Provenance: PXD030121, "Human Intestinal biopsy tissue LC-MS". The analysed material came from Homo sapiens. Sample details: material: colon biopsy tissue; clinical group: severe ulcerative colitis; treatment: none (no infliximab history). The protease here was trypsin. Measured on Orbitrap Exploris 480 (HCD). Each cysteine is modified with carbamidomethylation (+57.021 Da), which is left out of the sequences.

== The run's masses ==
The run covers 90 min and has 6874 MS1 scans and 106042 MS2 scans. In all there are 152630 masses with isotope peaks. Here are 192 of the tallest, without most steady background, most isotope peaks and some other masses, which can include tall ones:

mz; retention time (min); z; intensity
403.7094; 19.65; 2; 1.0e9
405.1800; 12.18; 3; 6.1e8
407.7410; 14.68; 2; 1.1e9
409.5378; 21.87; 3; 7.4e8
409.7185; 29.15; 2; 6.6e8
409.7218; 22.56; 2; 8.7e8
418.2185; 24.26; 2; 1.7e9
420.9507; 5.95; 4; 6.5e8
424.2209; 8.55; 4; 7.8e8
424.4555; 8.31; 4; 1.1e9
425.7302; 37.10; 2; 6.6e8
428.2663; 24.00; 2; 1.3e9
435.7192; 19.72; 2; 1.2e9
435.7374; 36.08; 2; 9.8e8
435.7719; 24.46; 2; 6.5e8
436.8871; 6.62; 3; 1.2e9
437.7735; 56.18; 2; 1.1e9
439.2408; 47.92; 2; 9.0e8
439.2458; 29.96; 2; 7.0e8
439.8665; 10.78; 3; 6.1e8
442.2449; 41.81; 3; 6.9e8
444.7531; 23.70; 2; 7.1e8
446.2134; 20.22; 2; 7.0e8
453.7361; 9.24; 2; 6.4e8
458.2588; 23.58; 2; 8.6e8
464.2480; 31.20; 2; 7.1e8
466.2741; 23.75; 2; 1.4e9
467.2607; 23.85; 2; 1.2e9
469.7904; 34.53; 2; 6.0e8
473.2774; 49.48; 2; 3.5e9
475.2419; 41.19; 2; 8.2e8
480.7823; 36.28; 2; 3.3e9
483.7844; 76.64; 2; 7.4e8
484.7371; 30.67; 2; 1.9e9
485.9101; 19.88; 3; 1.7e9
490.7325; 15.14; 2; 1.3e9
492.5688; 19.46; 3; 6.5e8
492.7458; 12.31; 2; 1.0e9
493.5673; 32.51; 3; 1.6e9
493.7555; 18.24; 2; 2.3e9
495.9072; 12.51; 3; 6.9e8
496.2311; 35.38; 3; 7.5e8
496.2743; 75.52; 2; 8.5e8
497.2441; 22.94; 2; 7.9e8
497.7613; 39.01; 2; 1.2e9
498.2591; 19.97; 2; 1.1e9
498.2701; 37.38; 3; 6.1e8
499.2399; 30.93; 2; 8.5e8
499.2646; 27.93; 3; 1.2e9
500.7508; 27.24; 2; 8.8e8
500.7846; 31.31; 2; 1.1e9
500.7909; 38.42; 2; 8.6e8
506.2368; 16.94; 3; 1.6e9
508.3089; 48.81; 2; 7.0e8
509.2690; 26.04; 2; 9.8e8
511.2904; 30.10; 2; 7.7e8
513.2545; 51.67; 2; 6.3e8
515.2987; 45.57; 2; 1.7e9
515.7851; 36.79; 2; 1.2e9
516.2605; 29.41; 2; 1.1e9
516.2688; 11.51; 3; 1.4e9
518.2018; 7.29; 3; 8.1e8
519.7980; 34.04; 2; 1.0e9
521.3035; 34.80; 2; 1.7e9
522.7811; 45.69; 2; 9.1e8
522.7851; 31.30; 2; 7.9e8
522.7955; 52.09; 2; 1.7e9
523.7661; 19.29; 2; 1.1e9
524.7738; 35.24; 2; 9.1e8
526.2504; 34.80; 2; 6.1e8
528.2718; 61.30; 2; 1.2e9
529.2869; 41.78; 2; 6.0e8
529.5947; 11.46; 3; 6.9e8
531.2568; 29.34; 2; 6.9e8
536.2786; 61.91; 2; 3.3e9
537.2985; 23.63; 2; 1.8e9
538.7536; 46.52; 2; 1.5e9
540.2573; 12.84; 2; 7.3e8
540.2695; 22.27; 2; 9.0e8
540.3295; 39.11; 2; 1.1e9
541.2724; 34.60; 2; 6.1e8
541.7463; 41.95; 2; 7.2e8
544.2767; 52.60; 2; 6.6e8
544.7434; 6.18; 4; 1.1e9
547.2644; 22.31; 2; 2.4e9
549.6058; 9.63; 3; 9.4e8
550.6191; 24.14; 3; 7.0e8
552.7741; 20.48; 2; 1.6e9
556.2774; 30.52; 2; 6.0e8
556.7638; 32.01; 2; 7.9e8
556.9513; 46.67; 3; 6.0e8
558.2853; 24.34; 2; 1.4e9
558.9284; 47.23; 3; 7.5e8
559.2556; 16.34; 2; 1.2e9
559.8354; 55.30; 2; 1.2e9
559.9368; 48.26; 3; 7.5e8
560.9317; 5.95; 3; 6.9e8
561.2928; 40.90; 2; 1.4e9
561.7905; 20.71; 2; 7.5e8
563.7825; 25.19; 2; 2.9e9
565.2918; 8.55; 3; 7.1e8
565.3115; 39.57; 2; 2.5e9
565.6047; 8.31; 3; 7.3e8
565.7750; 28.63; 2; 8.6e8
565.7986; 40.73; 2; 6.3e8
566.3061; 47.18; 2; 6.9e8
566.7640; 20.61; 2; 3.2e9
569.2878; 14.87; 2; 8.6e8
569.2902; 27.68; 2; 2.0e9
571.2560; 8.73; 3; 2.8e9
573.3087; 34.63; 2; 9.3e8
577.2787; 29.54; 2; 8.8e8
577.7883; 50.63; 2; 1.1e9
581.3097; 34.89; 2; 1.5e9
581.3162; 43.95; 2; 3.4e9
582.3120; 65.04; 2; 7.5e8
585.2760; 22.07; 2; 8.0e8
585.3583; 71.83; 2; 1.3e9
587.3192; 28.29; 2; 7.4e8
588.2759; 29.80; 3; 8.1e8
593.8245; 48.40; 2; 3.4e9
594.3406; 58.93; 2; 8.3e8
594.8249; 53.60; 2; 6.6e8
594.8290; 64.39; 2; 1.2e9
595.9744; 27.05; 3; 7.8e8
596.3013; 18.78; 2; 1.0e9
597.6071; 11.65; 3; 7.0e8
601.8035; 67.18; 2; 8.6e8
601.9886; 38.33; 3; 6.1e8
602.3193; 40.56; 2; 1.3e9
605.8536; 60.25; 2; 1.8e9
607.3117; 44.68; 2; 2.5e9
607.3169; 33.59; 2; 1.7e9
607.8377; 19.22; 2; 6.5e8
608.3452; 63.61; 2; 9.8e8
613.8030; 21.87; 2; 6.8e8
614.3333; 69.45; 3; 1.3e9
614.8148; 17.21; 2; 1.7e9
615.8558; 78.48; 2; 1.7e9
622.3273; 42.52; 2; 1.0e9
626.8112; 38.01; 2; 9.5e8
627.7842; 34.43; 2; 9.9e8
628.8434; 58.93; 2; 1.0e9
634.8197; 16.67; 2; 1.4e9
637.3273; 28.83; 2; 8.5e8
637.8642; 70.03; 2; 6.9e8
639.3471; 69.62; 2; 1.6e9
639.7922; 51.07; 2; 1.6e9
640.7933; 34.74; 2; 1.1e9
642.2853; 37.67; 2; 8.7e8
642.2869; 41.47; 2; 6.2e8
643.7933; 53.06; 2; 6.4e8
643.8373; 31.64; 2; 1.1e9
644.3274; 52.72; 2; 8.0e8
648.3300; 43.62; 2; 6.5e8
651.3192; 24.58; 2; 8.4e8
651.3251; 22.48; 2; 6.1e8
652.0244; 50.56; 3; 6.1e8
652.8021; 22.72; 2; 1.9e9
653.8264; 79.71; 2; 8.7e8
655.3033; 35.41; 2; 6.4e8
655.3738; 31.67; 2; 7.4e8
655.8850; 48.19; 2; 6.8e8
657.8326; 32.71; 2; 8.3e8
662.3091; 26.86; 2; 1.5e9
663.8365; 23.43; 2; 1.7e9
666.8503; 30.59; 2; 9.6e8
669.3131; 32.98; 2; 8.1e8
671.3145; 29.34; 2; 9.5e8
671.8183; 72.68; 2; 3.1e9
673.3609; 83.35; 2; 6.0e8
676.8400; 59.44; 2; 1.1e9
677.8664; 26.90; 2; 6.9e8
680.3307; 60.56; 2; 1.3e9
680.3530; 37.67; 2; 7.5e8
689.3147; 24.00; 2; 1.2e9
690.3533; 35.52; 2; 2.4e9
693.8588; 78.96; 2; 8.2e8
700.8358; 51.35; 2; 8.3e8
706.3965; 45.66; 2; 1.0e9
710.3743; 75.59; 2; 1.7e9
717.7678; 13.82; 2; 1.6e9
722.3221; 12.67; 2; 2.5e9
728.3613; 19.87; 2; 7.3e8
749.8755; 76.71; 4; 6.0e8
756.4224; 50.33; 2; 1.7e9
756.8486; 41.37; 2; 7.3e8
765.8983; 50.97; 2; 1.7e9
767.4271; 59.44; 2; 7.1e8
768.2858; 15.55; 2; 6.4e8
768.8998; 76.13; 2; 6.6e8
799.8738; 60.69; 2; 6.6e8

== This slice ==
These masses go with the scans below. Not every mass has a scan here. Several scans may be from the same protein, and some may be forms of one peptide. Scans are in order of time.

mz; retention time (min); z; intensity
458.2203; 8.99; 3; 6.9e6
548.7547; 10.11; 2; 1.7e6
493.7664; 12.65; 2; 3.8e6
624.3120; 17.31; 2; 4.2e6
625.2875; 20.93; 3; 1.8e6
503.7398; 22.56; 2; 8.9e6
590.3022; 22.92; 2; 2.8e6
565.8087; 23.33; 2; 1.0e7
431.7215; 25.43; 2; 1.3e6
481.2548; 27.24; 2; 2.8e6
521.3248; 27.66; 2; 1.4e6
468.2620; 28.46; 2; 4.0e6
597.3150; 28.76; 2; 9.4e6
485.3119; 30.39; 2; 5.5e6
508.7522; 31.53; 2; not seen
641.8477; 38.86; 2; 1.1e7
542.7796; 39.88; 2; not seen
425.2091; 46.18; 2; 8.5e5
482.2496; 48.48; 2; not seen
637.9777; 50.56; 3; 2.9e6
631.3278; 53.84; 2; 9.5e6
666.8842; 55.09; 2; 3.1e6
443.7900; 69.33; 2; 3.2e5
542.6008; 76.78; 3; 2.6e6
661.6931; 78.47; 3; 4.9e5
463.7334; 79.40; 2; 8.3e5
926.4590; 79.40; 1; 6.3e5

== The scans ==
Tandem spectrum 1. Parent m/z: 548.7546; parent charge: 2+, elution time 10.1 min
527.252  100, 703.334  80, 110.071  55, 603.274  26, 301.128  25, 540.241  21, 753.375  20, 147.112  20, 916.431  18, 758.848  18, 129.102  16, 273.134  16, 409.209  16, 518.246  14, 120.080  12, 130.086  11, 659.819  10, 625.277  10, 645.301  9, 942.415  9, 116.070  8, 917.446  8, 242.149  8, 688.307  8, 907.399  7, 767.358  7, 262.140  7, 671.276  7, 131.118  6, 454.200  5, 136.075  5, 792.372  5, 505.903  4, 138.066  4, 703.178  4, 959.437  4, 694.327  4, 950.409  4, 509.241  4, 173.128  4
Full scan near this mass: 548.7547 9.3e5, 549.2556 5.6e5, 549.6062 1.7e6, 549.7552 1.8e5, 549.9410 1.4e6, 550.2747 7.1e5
Putative peptide: HYK[Carbamyl]TDFDK
Est. probability: 85%
Not ruled out: another sequence or form, probability 15%
Assigned peaks: [(110.07, "imm. H"), (301.13, "b2"), (540.24, "prec-NH3²⁺"), (147.11, "y1"), (129.10, "y1-H2O"), (273.13, "a2"), (409.21, "y3"), (120.08, "imm. F"), (130.09, "y1-NH3"), (625.28, "y5"), (942.42, "y7-NH3"), (688.31, "b5"), (262.14, "y2"), (671.28, "b5-NH3"), (136.08, "imm. Y"), (959.44, "y7"), (950.41, "b7")]

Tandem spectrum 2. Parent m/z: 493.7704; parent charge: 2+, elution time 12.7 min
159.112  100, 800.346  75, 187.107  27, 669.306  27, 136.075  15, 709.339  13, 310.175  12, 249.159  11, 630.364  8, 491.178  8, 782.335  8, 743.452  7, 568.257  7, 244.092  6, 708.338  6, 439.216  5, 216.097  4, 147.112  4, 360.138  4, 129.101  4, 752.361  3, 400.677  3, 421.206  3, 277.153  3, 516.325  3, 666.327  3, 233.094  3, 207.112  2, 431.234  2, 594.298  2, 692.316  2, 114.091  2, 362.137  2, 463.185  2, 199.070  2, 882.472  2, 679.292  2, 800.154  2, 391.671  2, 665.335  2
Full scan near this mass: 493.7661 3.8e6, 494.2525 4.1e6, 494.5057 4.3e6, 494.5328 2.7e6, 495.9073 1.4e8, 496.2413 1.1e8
Putative peptide: NELNAK[Carbamyl]VR
Est. probability: 40%
Not ruled out: another sequence or form, probability 60%
Assigned peaks: [(630.36, "y5"), (743.45, "y6"), (244.09, "b2"), (216.10, "a2"), (516.33, "y4")]

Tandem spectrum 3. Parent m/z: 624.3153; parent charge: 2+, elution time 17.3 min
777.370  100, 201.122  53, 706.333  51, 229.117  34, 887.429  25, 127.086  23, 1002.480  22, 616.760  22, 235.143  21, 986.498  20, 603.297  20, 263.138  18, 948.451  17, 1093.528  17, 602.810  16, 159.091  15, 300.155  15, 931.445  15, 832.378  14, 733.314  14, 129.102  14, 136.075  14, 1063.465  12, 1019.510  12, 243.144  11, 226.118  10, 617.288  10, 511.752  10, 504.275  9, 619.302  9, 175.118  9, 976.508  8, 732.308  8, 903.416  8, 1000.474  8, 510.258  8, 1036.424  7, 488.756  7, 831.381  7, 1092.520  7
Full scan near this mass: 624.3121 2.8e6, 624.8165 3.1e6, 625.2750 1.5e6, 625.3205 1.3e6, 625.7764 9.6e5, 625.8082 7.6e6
Putative peptide: DIAK[Carbamyl]ASDEVTR
Est. probability: 90%
Not ruled out: -
Assigned peaks: [(777.37, "y7"), (201.12, "a2"), (706.33, "y6"), (229.12, "b2"), (1002.48, "y9-NH3"), (263.14, "b5-NH3²⁺"), (300.16, "b3"), (931.45, "y8-NH3"), (1019.51, "y9"), (243.14, "int AK[Carbamyl]"), (504.28, "y4"), (619.30, "y5"), (175.12, "y1"), (510.26, "y9²⁺")]

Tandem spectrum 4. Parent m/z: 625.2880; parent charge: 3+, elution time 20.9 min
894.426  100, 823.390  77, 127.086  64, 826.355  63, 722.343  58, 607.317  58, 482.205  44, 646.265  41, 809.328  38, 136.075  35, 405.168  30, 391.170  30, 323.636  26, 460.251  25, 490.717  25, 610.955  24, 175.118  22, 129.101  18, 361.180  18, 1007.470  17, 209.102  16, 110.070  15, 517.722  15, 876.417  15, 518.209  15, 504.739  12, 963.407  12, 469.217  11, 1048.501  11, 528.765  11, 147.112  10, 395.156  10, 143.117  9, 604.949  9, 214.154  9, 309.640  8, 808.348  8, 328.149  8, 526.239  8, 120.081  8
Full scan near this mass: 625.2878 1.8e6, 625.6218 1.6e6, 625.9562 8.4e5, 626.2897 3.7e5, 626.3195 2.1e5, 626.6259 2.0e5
Putative peptide: HAHGDQYK[Carbamyl]ATDFVADR
Est. probability: 90%
Not ruled out: -
Assigned peaks: [(894.43, "y8"), (823.39, "y7"), (722.34, "y6"), (607.32, "y5"), (482.21, "b8-NH3²⁺"), (646.27, "b6"), (809.33, "b7"), (136.08, "imm. Y"), (405.17, "b7²⁺"), (323.64, "b6²⁺"), (460.25, "y4"), (490.72, "b8²⁺"), (175.12, "y1"), (361.18, "y3"), (209.10, "b2"), (110.07, "imm. H"), (517.72, "b9-NH3²⁺"), (876.42, "y8-H2O"), (518.21, "b5"), (963.41, "b8-NH3"), (1048.50, "y9-NH3"), (328.15, "b3-H2O"), (526.24, "b9²⁺"), (120.08, "imm. F")]

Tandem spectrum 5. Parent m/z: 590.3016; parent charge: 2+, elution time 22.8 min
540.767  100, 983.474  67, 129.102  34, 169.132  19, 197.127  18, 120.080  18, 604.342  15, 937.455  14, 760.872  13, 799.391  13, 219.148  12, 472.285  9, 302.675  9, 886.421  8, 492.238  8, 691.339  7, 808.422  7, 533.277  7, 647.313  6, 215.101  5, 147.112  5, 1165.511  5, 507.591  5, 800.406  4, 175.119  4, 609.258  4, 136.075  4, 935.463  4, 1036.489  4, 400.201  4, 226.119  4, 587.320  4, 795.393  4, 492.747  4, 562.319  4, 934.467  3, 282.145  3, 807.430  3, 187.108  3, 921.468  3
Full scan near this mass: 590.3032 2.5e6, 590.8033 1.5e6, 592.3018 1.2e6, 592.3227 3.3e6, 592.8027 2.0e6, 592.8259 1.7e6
Putative peptide: VPPSPDDLPSR
Est. probability: 99%
Not ruled out: -
Assigned peaks: [(540.77, "y10²⁺"), (983.47, "y9"), (169.13, "a2"), (197.13, "b2"), (799.39, "y7"), (472.29, "y4"), (886.42, "y8"), (492.24, "y9²⁺"), (175.12, "y1"), (400.20, "y7²⁺"), (282.15, "int PPS")]

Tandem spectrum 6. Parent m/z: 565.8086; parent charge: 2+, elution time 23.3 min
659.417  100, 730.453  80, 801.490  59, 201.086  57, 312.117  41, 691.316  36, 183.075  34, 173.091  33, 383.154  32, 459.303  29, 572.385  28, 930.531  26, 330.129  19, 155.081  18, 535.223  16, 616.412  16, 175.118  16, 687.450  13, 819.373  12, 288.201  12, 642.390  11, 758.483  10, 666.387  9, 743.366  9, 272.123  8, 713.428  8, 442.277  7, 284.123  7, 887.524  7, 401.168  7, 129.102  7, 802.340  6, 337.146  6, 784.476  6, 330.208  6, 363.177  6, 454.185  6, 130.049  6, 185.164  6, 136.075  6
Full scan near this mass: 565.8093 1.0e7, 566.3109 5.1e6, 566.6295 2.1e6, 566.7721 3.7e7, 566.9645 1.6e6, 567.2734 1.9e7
Putative peptide: EAEAASIK[Carbamyl]IR
Est. probability: 90%
Not ruled out: -
Assigned peaks: [(659.42, "y5"), (730.45, "y6"), (801.49, "y7"), (201.09, "b2"), (312.12, "b3-H2O"), (183.08, "b2-H2O"), (173.09, "a2"), (383.15, "b4-H2O"), (459.30, "y3"), (572.39, "y4"), (930.53, "y8"), (330.13, "b3"), (175.12, "y1"), (288.20, "y2"), (642.39, "y5-NH3"), (272.12, "int AEA"), (713.43, "y6-NH3"), (442.28, "y3-NH3"), (401.17, "b4")]

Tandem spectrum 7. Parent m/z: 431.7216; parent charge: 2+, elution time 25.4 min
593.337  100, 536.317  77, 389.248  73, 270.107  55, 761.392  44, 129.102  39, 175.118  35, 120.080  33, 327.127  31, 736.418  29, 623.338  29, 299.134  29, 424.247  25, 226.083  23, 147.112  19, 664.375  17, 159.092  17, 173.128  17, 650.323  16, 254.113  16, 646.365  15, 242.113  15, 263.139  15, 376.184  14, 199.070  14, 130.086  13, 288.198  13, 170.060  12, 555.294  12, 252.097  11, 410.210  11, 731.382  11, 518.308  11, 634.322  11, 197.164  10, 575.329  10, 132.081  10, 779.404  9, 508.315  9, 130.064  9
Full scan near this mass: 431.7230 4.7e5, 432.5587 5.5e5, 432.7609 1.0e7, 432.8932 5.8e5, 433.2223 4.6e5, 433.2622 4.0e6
Putative peptide: TD[Dehydrated]AGFTLR
Est. probability: 60%
Not ruled out: T[Dehydrated]DAGFTLR, probability 30%
The site of the modification is ambiguous.
Assigned peaks under the best match: [(593.34, "y5"), (536.32, "y4"), (389.25, "y3"), (270.11, "b3"), (761.39, "y7"), (175.12, "y1"), (120.08, "imm. F"), (327.13, "b4"), (299.13, "a4"), (226.08, "int D[Dehydrated]AG"), (664.38, "y6"), (646.37, "y6-H2O"), (242.11, "a3"), (199.07, "b2"), (288.20, "y2"), (252.10, "b3-H2O"), (518.31, "y4-H2O"), (575.33, "y5-H2O")]

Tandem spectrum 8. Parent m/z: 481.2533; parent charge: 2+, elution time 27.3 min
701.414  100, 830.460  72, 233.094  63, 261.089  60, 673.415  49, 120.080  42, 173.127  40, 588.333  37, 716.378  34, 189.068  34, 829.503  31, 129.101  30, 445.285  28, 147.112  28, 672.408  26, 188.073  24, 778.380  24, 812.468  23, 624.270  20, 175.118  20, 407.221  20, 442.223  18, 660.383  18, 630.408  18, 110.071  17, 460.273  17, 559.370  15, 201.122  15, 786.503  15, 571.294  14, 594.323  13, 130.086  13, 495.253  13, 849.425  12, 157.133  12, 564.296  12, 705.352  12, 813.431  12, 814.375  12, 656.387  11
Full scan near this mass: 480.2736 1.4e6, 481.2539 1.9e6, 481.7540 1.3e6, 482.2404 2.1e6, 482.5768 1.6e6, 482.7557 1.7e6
Putative peptide: MEIQEAIK
Est. probability: 99%
Not ruled out: -
Assigned peaks: [(701.41, "y6"), (830.46, "y7"), (233.09, "a2"), (261.09, "b2"), (588.33, "y5"), (129.10, "y1-H2O"), (147.11, "y1"), (407.22, "y7-NH3²⁺"), (460.27, "y4"), (130.09, "y1-NH3"), (813.43, "y7-NH3")]

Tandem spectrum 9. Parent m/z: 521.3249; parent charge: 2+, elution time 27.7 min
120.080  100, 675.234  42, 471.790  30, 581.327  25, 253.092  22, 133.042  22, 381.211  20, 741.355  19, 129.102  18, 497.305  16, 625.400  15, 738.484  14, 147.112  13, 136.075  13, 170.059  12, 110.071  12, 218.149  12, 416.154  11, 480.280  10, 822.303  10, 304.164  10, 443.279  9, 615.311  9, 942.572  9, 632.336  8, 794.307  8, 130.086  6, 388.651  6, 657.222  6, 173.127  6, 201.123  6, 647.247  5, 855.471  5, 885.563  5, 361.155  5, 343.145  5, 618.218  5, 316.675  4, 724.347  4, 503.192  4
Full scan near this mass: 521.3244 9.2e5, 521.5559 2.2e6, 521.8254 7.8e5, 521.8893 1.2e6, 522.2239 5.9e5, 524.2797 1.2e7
Putative peptide: VGFLKPVGPK
Est. probability: 99%
Not ruled out: -
Assigned peaks: [(120.08, "imm. F"), (471.79, "y9²⁺"), (129.10, "a2"), (497.31, "y5"), (625.40, "y6"), (738.48, "y7"), (147.11, "y1"), (480.28, "y5-NH3"), (304.16, "b3"), (443.28, "y8²⁺"), (942.57, "y9"), (130.09, "y1-NH3")]

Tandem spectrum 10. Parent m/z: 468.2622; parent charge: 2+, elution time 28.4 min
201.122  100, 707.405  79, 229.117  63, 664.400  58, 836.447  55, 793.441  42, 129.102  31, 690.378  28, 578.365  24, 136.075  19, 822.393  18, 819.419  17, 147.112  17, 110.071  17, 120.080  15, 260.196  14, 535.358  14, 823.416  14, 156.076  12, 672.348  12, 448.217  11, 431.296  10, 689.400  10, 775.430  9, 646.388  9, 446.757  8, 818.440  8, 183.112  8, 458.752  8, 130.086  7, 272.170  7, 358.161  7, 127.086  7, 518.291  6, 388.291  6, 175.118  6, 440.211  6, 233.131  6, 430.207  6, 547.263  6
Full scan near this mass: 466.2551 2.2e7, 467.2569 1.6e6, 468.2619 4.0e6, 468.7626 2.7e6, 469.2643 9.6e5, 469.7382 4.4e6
Putative peptide: VEEFK[Carbamyl]LK
Est. probability: 90%
Not ruled out: -
Assigned peaks: [(201.12, "a2"), (707.41, "y5"), (229.12, "b2"), (836.45, "y6"), (129.10, "y1-H2O"), (690.38, "y5-NH3"), (578.37, "y4"), (819.42, "y6-NH3"), (147.11, "y1"), (120.08, "imm. F"), (260.20, "y2"), (448.22, "int EFK[Carbamyl]"), (431.30, "y3"), (689.40, "y5-H2O"), (818.44, "y6-H2O"), (130.09, "y1-NH3"), (358.16, "b3"), (430.21, "int EFK[Carbamyl]-H2O")]

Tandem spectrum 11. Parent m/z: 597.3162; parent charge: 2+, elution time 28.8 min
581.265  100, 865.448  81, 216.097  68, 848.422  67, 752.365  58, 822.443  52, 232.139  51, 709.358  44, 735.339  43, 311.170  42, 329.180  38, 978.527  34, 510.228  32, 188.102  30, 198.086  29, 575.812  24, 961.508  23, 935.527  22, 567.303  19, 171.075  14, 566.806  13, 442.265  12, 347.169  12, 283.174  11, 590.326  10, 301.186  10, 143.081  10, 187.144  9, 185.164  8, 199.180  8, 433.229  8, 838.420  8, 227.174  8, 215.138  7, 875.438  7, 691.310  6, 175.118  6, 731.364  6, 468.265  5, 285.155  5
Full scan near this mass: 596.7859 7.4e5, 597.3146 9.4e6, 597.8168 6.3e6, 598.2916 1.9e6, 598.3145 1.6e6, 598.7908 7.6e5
Putative peptide: NTILK[Carbamyl]AYDGR
Est. probability: 90%
Not ruled out: -
Assigned peaks: [(581.27, "y5"), (865.45, "y7"), (216.10, "b2"), (848.42, "y7-NH3"), (752.37, "y6"), (232.14, "y2"), (735.34, "y6-NH3"), (311.17, "b3-H2O"), (329.18, "b3"), (978.53, "y8"), (510.23, "y4"), (188.10, "a2"), (198.09, "b2-H2O"), (961.51, "y8-NH3"), (442.27, "b4"), (347.17, "y3"), (301.19, "a3"), (187.14, "int TI-CO"), (199.18, "int IL-CO"), (433.23, "y7²⁺"), (227.17, "int IL"), (215.14, "int TI"), (175.12, "y1")]

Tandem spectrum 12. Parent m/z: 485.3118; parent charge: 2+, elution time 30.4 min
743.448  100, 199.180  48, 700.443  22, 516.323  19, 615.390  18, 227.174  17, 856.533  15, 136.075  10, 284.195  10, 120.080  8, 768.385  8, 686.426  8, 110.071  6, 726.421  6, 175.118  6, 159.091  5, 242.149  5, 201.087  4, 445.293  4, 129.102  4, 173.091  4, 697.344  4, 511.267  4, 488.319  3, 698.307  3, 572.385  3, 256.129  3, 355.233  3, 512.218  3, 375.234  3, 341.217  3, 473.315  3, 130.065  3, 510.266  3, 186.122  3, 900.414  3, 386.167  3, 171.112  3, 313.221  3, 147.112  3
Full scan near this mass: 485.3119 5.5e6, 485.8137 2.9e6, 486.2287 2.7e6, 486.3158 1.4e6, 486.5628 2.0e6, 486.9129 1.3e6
Putative peptide: ILGAVAK[Carbamyl]VR
Est. probability: 90%
Not ruled out: -
Assigned peaks: [(743.45, "y7"), (199.18, "a2"), (516.32, "y4"), (615.39, "y5"), (227.17, "b2"), (856.53, "y8"), (284.20, "b3"), (686.43, "y6"), (726.42, "y7-NH3"), (175.12, "y1"), (242.15, "int LGA"), (355.23, "b4"), (341.22, "int LGAV"), (171.11, "int LG")]

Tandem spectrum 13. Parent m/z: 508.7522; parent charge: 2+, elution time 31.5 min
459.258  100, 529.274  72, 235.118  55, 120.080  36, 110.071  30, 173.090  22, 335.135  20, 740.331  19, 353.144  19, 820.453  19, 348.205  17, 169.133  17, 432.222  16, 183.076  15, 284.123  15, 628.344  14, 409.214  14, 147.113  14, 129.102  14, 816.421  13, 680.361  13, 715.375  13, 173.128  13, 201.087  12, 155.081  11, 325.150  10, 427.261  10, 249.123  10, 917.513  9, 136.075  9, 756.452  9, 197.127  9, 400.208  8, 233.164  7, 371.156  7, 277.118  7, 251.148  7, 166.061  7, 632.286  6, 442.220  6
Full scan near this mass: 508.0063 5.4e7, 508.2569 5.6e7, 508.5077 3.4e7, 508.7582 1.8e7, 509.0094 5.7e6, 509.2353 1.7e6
Putative peptide: EATSVPHIY
Est. probability: 99%
Not ruled out: -
Assigned peaks: [(529.27, "y4"), (110.07, "imm. H"), (173.09, "a2"), (348.21, "int PHI"), (432.22, "y3"), (183.08, "b2-H2O"), (284.12, "b3-H2O"), (628.34, "y5"), (409.21, "b8-H2O²⁺"), (816.42, "y7"), (715.38, "y6"), (201.09, "b2"), (136.08, "imm. Y"), (371.16, "b4-H2O")]

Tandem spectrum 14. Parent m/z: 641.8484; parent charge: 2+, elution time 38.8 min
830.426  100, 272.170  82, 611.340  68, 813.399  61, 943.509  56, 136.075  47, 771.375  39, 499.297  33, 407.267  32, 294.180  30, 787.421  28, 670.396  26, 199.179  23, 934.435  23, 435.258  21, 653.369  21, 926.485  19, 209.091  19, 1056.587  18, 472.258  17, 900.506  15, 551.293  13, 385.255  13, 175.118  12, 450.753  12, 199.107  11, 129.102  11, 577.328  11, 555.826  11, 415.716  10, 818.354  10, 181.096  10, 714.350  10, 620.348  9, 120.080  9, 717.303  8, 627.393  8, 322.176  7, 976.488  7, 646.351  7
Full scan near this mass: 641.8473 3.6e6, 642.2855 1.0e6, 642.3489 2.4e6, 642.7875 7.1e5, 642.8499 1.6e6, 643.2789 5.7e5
Putative peptide: EPIICK[Carbamyl]NIPR
Est. probability: 90%
Not ruled out: -
Assigned peaks: [(830.43, "y6"), (272.17, "y2"), (813.40, "y6-NH3"), (943.51, "y7"), (499.30, "y4"), (670.40, "y5"), (435.26, "b4-H2O"), (653.37, "y5-NH3"), (926.49, "y7-NH3"), (209.09, "b2-H2O"), (1056.59, "y8"), (472.26, "y7²⁺"), (385.26, "y3"), (175.12, "y1"), (199.11, "a2"), (577.33, "y9²⁺"), (415.72, "y6²⁺"), (322.18, "b3-H2O")]

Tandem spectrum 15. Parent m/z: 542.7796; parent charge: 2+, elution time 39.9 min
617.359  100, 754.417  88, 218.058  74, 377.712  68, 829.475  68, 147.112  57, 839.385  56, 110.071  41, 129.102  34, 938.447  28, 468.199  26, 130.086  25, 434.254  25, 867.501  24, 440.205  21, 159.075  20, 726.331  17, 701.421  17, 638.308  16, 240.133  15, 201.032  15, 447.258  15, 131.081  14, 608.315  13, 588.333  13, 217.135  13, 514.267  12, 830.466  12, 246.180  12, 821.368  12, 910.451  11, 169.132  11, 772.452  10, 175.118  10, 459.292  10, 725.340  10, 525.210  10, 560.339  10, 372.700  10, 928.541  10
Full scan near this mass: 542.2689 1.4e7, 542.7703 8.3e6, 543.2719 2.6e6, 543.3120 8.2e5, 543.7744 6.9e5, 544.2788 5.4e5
Putative peptide: GCIHGLSNVK
Est. probability: 99%
Not ruled out: -
Assigned peaks: [(617.36, "y6"), (754.42, "y7"), (218.06, "b2"), (377.71, "y7²⁺"), (147.11, "y1"), (839.39, "b8"), (110.07, "imm. H"), (129.10, "y1-H2O"), (938.45, "b9"), (468.20, "b4"), (130.09, "y1-NH3"), (434.25, "y8²⁺"), (867.50, "y8"), (440.21, "a4"), (638.31, "b6"), (447.26, "y4"), (514.27, "y9²⁺"), (246.18, "y2"), (821.37, "b8-H2O"), (910.45, "a9"), (725.34, "b7"), (560.34, "y5")]

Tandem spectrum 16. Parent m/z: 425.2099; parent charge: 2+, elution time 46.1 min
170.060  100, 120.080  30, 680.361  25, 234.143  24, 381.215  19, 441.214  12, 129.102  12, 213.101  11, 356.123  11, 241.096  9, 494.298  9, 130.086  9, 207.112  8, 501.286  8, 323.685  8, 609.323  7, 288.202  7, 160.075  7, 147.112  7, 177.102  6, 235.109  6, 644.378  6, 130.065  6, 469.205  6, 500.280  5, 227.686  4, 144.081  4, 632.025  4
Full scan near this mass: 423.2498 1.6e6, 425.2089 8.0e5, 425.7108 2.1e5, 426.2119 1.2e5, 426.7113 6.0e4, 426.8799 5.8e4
Putative peptide: FSSFFKS
Est. probability: 90%
Not ruled out: -
Assigned peaks: [(120.08, "imm. F"), (234.14, "y2"), (381.22, "y3"), (441.21, "a4"), (207.11, "a2"), (235.11, "b2"), (469.21, "b4")]

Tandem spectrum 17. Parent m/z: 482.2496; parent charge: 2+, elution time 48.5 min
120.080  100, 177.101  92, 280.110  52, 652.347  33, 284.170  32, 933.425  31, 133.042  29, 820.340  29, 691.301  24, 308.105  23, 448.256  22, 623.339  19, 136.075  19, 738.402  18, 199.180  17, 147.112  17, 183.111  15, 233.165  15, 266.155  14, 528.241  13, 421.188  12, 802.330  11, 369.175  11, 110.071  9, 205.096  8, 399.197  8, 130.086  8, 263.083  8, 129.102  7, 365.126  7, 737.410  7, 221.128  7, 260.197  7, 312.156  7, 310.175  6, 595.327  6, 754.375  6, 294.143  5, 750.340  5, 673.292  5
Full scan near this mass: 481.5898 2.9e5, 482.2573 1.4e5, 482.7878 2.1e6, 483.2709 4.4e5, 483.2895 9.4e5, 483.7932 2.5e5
Putative peptide: [Glu->pyro-Glu]-ETVGFGMLK
Est. probability: 70%
Not ruled out: another sequence or form, probability 30%
Assigned peaks: [(120.08, "imm. F"), (652.35, "y6"), (448.26, "y4"), (147.11, "y1"), (369.18, "b4"), (130.09, "y1-NH3"), (129.10, "y1-H2O"), (260.20, "y2"), (312.16, "b3"), (595.33, "y5"), (294.14, "b3-H2O")]

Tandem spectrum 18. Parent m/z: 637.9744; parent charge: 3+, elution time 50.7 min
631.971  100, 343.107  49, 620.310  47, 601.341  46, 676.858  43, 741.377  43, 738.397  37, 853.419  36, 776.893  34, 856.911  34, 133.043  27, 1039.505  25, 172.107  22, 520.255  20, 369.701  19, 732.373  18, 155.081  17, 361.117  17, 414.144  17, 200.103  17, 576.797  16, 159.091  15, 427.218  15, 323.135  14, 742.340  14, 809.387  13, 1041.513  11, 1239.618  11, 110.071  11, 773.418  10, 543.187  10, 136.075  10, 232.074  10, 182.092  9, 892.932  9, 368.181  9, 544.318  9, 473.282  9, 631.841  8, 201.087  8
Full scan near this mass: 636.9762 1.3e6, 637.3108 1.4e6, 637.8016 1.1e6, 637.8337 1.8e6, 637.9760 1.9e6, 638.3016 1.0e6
Putative peptide: QACAELSLWDHGALANR
Est. probability: 99%
Not ruled out: -
Assigned peaks: [(631.97, "prec-H2O³⁺"), (343.11, "b3-NH3"), (620.31, "y11²⁺"), (601.34, "y6"), (676.86, "y12²⁺"), (741.38, "y13²⁺"), (738.40, "y7"), (853.42, "y8"), (776.89, "y14²⁺"), (856.91, "y15²⁺"), (133.04, "imm. C(cam)"), (1039.51, "y9"), (172.11, "a2"), (520.26, "y9²⁺"), (369.70, "y7²⁺"), (732.37, "y13-H2O²⁺"), (361.12, "int CAE"), (414.14, "b4-NH3"), (200.10, "b2"), (576.80, "y10²⁺"), (159.09, "imm. W"), (427.22, "y8²⁺"), (1239.62, "y11"), (110.07, "imm. H"), (543.19, "b5-NH3"), (232.07, "int AC"), (182.09, "b2-H2O"), (544.32, "y5"), (473.28, "y4"), (201.09, "int AE")]

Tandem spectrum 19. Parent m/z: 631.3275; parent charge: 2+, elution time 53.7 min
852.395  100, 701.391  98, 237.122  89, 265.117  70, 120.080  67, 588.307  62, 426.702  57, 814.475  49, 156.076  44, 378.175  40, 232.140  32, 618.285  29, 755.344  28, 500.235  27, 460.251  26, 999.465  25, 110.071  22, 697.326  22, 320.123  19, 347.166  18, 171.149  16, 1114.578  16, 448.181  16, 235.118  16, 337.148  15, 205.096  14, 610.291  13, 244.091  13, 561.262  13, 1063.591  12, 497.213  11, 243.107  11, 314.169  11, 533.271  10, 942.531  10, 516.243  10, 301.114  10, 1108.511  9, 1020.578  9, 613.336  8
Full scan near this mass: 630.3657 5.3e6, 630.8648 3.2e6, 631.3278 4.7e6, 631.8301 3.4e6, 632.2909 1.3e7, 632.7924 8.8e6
Putative peptide: FGDQLLQIDGR
Est. probability: 99%
Not ruled out: -
Assigned peaks: [(701.39, "y6"), (120.08, "imm. F"), (588.31, "y5"), (814.48, "y7"), (232.14, "y2"), (460.25, "y4"), (320.12, "b3"), (347.17, "y3"), (1114.58, "y10"), (448.18, "b4"), (205.10, "b2"), (561.26, "b5"), (533.27, "a5"), (942.53, "y8"), (301.11, "int GDQ")]

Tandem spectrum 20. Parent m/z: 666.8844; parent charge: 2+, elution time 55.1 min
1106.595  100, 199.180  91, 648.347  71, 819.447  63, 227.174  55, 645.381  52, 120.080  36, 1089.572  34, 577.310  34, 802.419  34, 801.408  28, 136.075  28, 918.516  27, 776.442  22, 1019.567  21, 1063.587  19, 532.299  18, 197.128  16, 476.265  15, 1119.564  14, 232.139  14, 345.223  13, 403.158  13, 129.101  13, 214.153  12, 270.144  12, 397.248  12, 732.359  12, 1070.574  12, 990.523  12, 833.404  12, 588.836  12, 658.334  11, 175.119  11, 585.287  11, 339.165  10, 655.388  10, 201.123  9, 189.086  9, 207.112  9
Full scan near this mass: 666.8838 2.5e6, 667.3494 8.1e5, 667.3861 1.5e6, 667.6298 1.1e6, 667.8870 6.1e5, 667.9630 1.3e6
Putative peptide: ILSTVK[Carbamyl]ATMLGR
Est. probability: 90%
Not ruled out: -
Assigned peaks: [(1106.60, "y10"), (199.18, "a2"), (648.35, "y6"), (819.45, "y7"), (227.17, "b2"), (1089.57, "y10-NH3"), (577.31, "y5"), (802.42, "y7-NH3"), (918.52, "y8"), (1019.57, "y9"), (476.27, "y4"), (232.14, "y2"), (345.22, "y3"), (175.12, "y1"), (201.12, "int LS"), (189.09, "int ST")]

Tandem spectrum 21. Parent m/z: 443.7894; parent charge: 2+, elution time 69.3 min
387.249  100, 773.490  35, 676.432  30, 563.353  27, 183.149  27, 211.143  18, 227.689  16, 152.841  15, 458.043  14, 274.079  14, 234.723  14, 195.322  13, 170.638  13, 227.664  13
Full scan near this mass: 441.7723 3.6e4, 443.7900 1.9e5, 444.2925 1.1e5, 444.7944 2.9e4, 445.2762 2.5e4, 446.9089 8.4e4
Putative peptide: IPLFLVGK
Est. probability: 80%
Not ruled out: another sequence or form, probability 20%
Assigned peaks: [(387.25, "y7²⁺"), (773.49, "y7"), (676.43, "y6"), (563.35, "y5"), (183.15, "a2"), (211.14, "b2")]

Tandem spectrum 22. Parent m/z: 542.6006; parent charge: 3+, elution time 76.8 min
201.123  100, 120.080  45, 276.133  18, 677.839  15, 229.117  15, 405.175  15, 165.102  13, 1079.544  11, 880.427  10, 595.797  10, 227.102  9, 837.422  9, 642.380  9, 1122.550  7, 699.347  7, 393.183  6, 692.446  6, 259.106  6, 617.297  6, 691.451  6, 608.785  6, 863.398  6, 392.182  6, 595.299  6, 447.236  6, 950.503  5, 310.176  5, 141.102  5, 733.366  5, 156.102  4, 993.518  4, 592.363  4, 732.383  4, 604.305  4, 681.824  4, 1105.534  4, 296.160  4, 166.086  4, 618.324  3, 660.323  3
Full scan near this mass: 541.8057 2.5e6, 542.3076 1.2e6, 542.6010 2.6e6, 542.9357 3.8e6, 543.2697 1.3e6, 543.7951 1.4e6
Putative peptide: DIFQEIFDK[Carbamyl]HYK
Est. probability: 90%
Not ruled out: -
Assigned peaks: [(201.12, "a2"), (120.08, "imm. F"), (276.13, "int FQ"), (229.12, "b2"), (405.18, "int FQE"), (880.43, "y6"), (1122.55, "y8"), (699.35, "y10²⁺"), (617.30, "y9-NH3²⁺"), (863.40, "y6-NH3"), (447.24, "y3"), (310.18, "y2"), (733.37, "y5"), (993.52, "y7"), (1105.53, "y8-NH3"), (618.32, "y4")]

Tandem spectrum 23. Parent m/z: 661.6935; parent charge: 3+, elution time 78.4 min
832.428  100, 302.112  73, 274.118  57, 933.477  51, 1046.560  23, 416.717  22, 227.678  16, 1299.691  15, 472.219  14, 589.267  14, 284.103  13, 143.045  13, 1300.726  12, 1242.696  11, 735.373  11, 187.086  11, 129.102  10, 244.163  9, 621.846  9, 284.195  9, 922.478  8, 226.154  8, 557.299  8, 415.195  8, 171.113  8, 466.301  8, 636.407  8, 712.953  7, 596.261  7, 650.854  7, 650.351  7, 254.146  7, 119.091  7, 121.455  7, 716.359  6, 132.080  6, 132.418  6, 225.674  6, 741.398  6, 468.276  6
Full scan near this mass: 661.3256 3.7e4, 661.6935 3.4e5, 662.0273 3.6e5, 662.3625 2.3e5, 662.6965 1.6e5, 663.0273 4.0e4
Putative peptide: DWLGIVGPVLTPPQEHPK
Est. probability: 99%
Not ruled out: -
Assigned peaks: [(832.43, "y7"), (302.11, "b2"), (274.12, "a2"), (933.48, "y8"), (1046.56, "y9"), (416.72, "y7²⁺"), (1299.69, "y12"), (472.22, "b4"), (589.27, "int PPQEH"), (284.10, "b2-H2O"), (1242.70, "y11"), (735.37, "y6"), (129.10, "y1-H2O"), (244.16, "y2"), (621.85, "y11²⁺"), (284.20, "int LGI"), (226.15, "y2-H2O"), (415.20, "b3"), (171.11, "int LG"), (650.85, "y12²⁺ M+1"), (650.35, "y12²⁺"), (741.40, "b7")]

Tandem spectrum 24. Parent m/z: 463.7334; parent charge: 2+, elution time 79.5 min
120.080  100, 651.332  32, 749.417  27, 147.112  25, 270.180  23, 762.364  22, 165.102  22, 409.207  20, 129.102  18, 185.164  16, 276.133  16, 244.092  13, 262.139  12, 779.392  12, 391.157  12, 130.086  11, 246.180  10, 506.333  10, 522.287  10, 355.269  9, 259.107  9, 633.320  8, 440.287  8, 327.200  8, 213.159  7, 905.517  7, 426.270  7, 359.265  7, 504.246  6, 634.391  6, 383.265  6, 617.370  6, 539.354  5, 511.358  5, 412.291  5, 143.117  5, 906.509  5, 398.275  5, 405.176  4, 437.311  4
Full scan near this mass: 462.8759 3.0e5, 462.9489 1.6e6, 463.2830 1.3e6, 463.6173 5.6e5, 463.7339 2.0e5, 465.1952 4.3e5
Putative peptide: FQEIFDK
Est. probability: 99%
Not ruled out: -
Assigned peaks: [(120.08, "imm. F"), (651.33, "y5"), (147.11, "y1"), (762.36, "y6-NH3"), (409.21, "y3"), (129.10, "y1-H2O"), (276.13, "b2"), (262.14, "y2"), (779.39, "y6"), (130.09, "y1-NH3"), (522.29, "y4"), (259.11, "b2-NH3"), (633.32, "y5-H2O"), (405.18, "b3")]

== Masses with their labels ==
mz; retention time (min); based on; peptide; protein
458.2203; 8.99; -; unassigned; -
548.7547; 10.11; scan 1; HYK[Carbamyl]TDFDK; IDH2
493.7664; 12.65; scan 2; NELNAK[Carbamyl]VR (only a guess); PSMC5, if the peptide is right
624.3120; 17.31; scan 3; DIAK[Carbamyl]ASDEVTR; VCL
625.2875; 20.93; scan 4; HAHGDQYK[Carbamyl]ATDFVADR; IDH2
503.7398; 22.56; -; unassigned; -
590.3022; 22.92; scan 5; VPPSPDDLPSR; SYTL1
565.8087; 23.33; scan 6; EAEAASIK[Carbamyl]IR; VCL
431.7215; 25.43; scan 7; TD[Dehydrated]AGFTLR (site uncertain); VCL
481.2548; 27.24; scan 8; MEIQEAIK; SMARCD2
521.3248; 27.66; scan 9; VGFLKPVGPK; FYB1
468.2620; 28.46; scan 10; VEEFK[Carbamyl]LK; IDH2 (or a close relative)
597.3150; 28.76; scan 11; NTILK[Carbamyl]AYDGR; IDH2
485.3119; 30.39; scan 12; ILGAVAK[Carbamyl]VR; VCL
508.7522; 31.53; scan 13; EATSVPHIY; TXNRD2
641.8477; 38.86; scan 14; EPIICK[Carbamyl]NIPR; IDH2
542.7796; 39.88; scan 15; GCIHGLSNVK; IDH2
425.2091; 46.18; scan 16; FSSFFKS; SMARCD2 (or a close relative)
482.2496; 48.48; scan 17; [Glu->pyro-Glu]-ETVGFGMLK (uncertain); LAMTOR2, if the peptide is right
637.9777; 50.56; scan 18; QACAELSLWDHGALANR; SYTL1
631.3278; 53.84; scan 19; FGDQLLQIDGR; SDCBP2
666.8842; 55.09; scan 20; ILSTVK[Carbamyl]ATMLGR; VCL
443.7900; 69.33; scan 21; IPLFLVGK (uncertain); RNF213, if the peptide is right
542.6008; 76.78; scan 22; DIFQEIFDK[Carbamyl]HYK; IDH2
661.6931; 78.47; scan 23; DWLGIVGPVLTPPQEHPK; SMUG1
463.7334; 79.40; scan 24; FQEIFDK; IDH2
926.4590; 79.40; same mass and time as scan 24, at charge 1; FQEIFDK; IDH2

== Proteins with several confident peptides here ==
- Scans 1, 4, 10, 11, 14, 15, 22 and 24: 8 peptides of Isocitrate dehydrogenase [NADP], mitochondrial (IDH2, P48735). These scans cover residues 123-129, 150-159, 173-188, 252-261, 264-280 and 417-426 of its 452 residues. 1 of the peptides could also come from a close relative.
- Scans 3, 6, 7, 12 and 20: 5 peptides of Vinculin (VCL, P18206). These scans cover residues 824-832, 1021-1031, 1065-1076 and 1108-1125 of its 1134 residues.
- Scans 5 and 18: 2 peptides of Synaptotagmin-like protein 1 (SYTL1, Q8IYJ3). These scans cover residues 389-399 and 489-505 of its 562 residues.
- Scans 8 and 16: 2 peptides of SWI/SNF-related matrix-associated actin-dependent regulator of chromatin subfamily D member 2 (SMARCD2, Q92925). These scans cover residues 178-185 and 249-255 of its 531 residues. 1 of the peptides could also come from a close relative.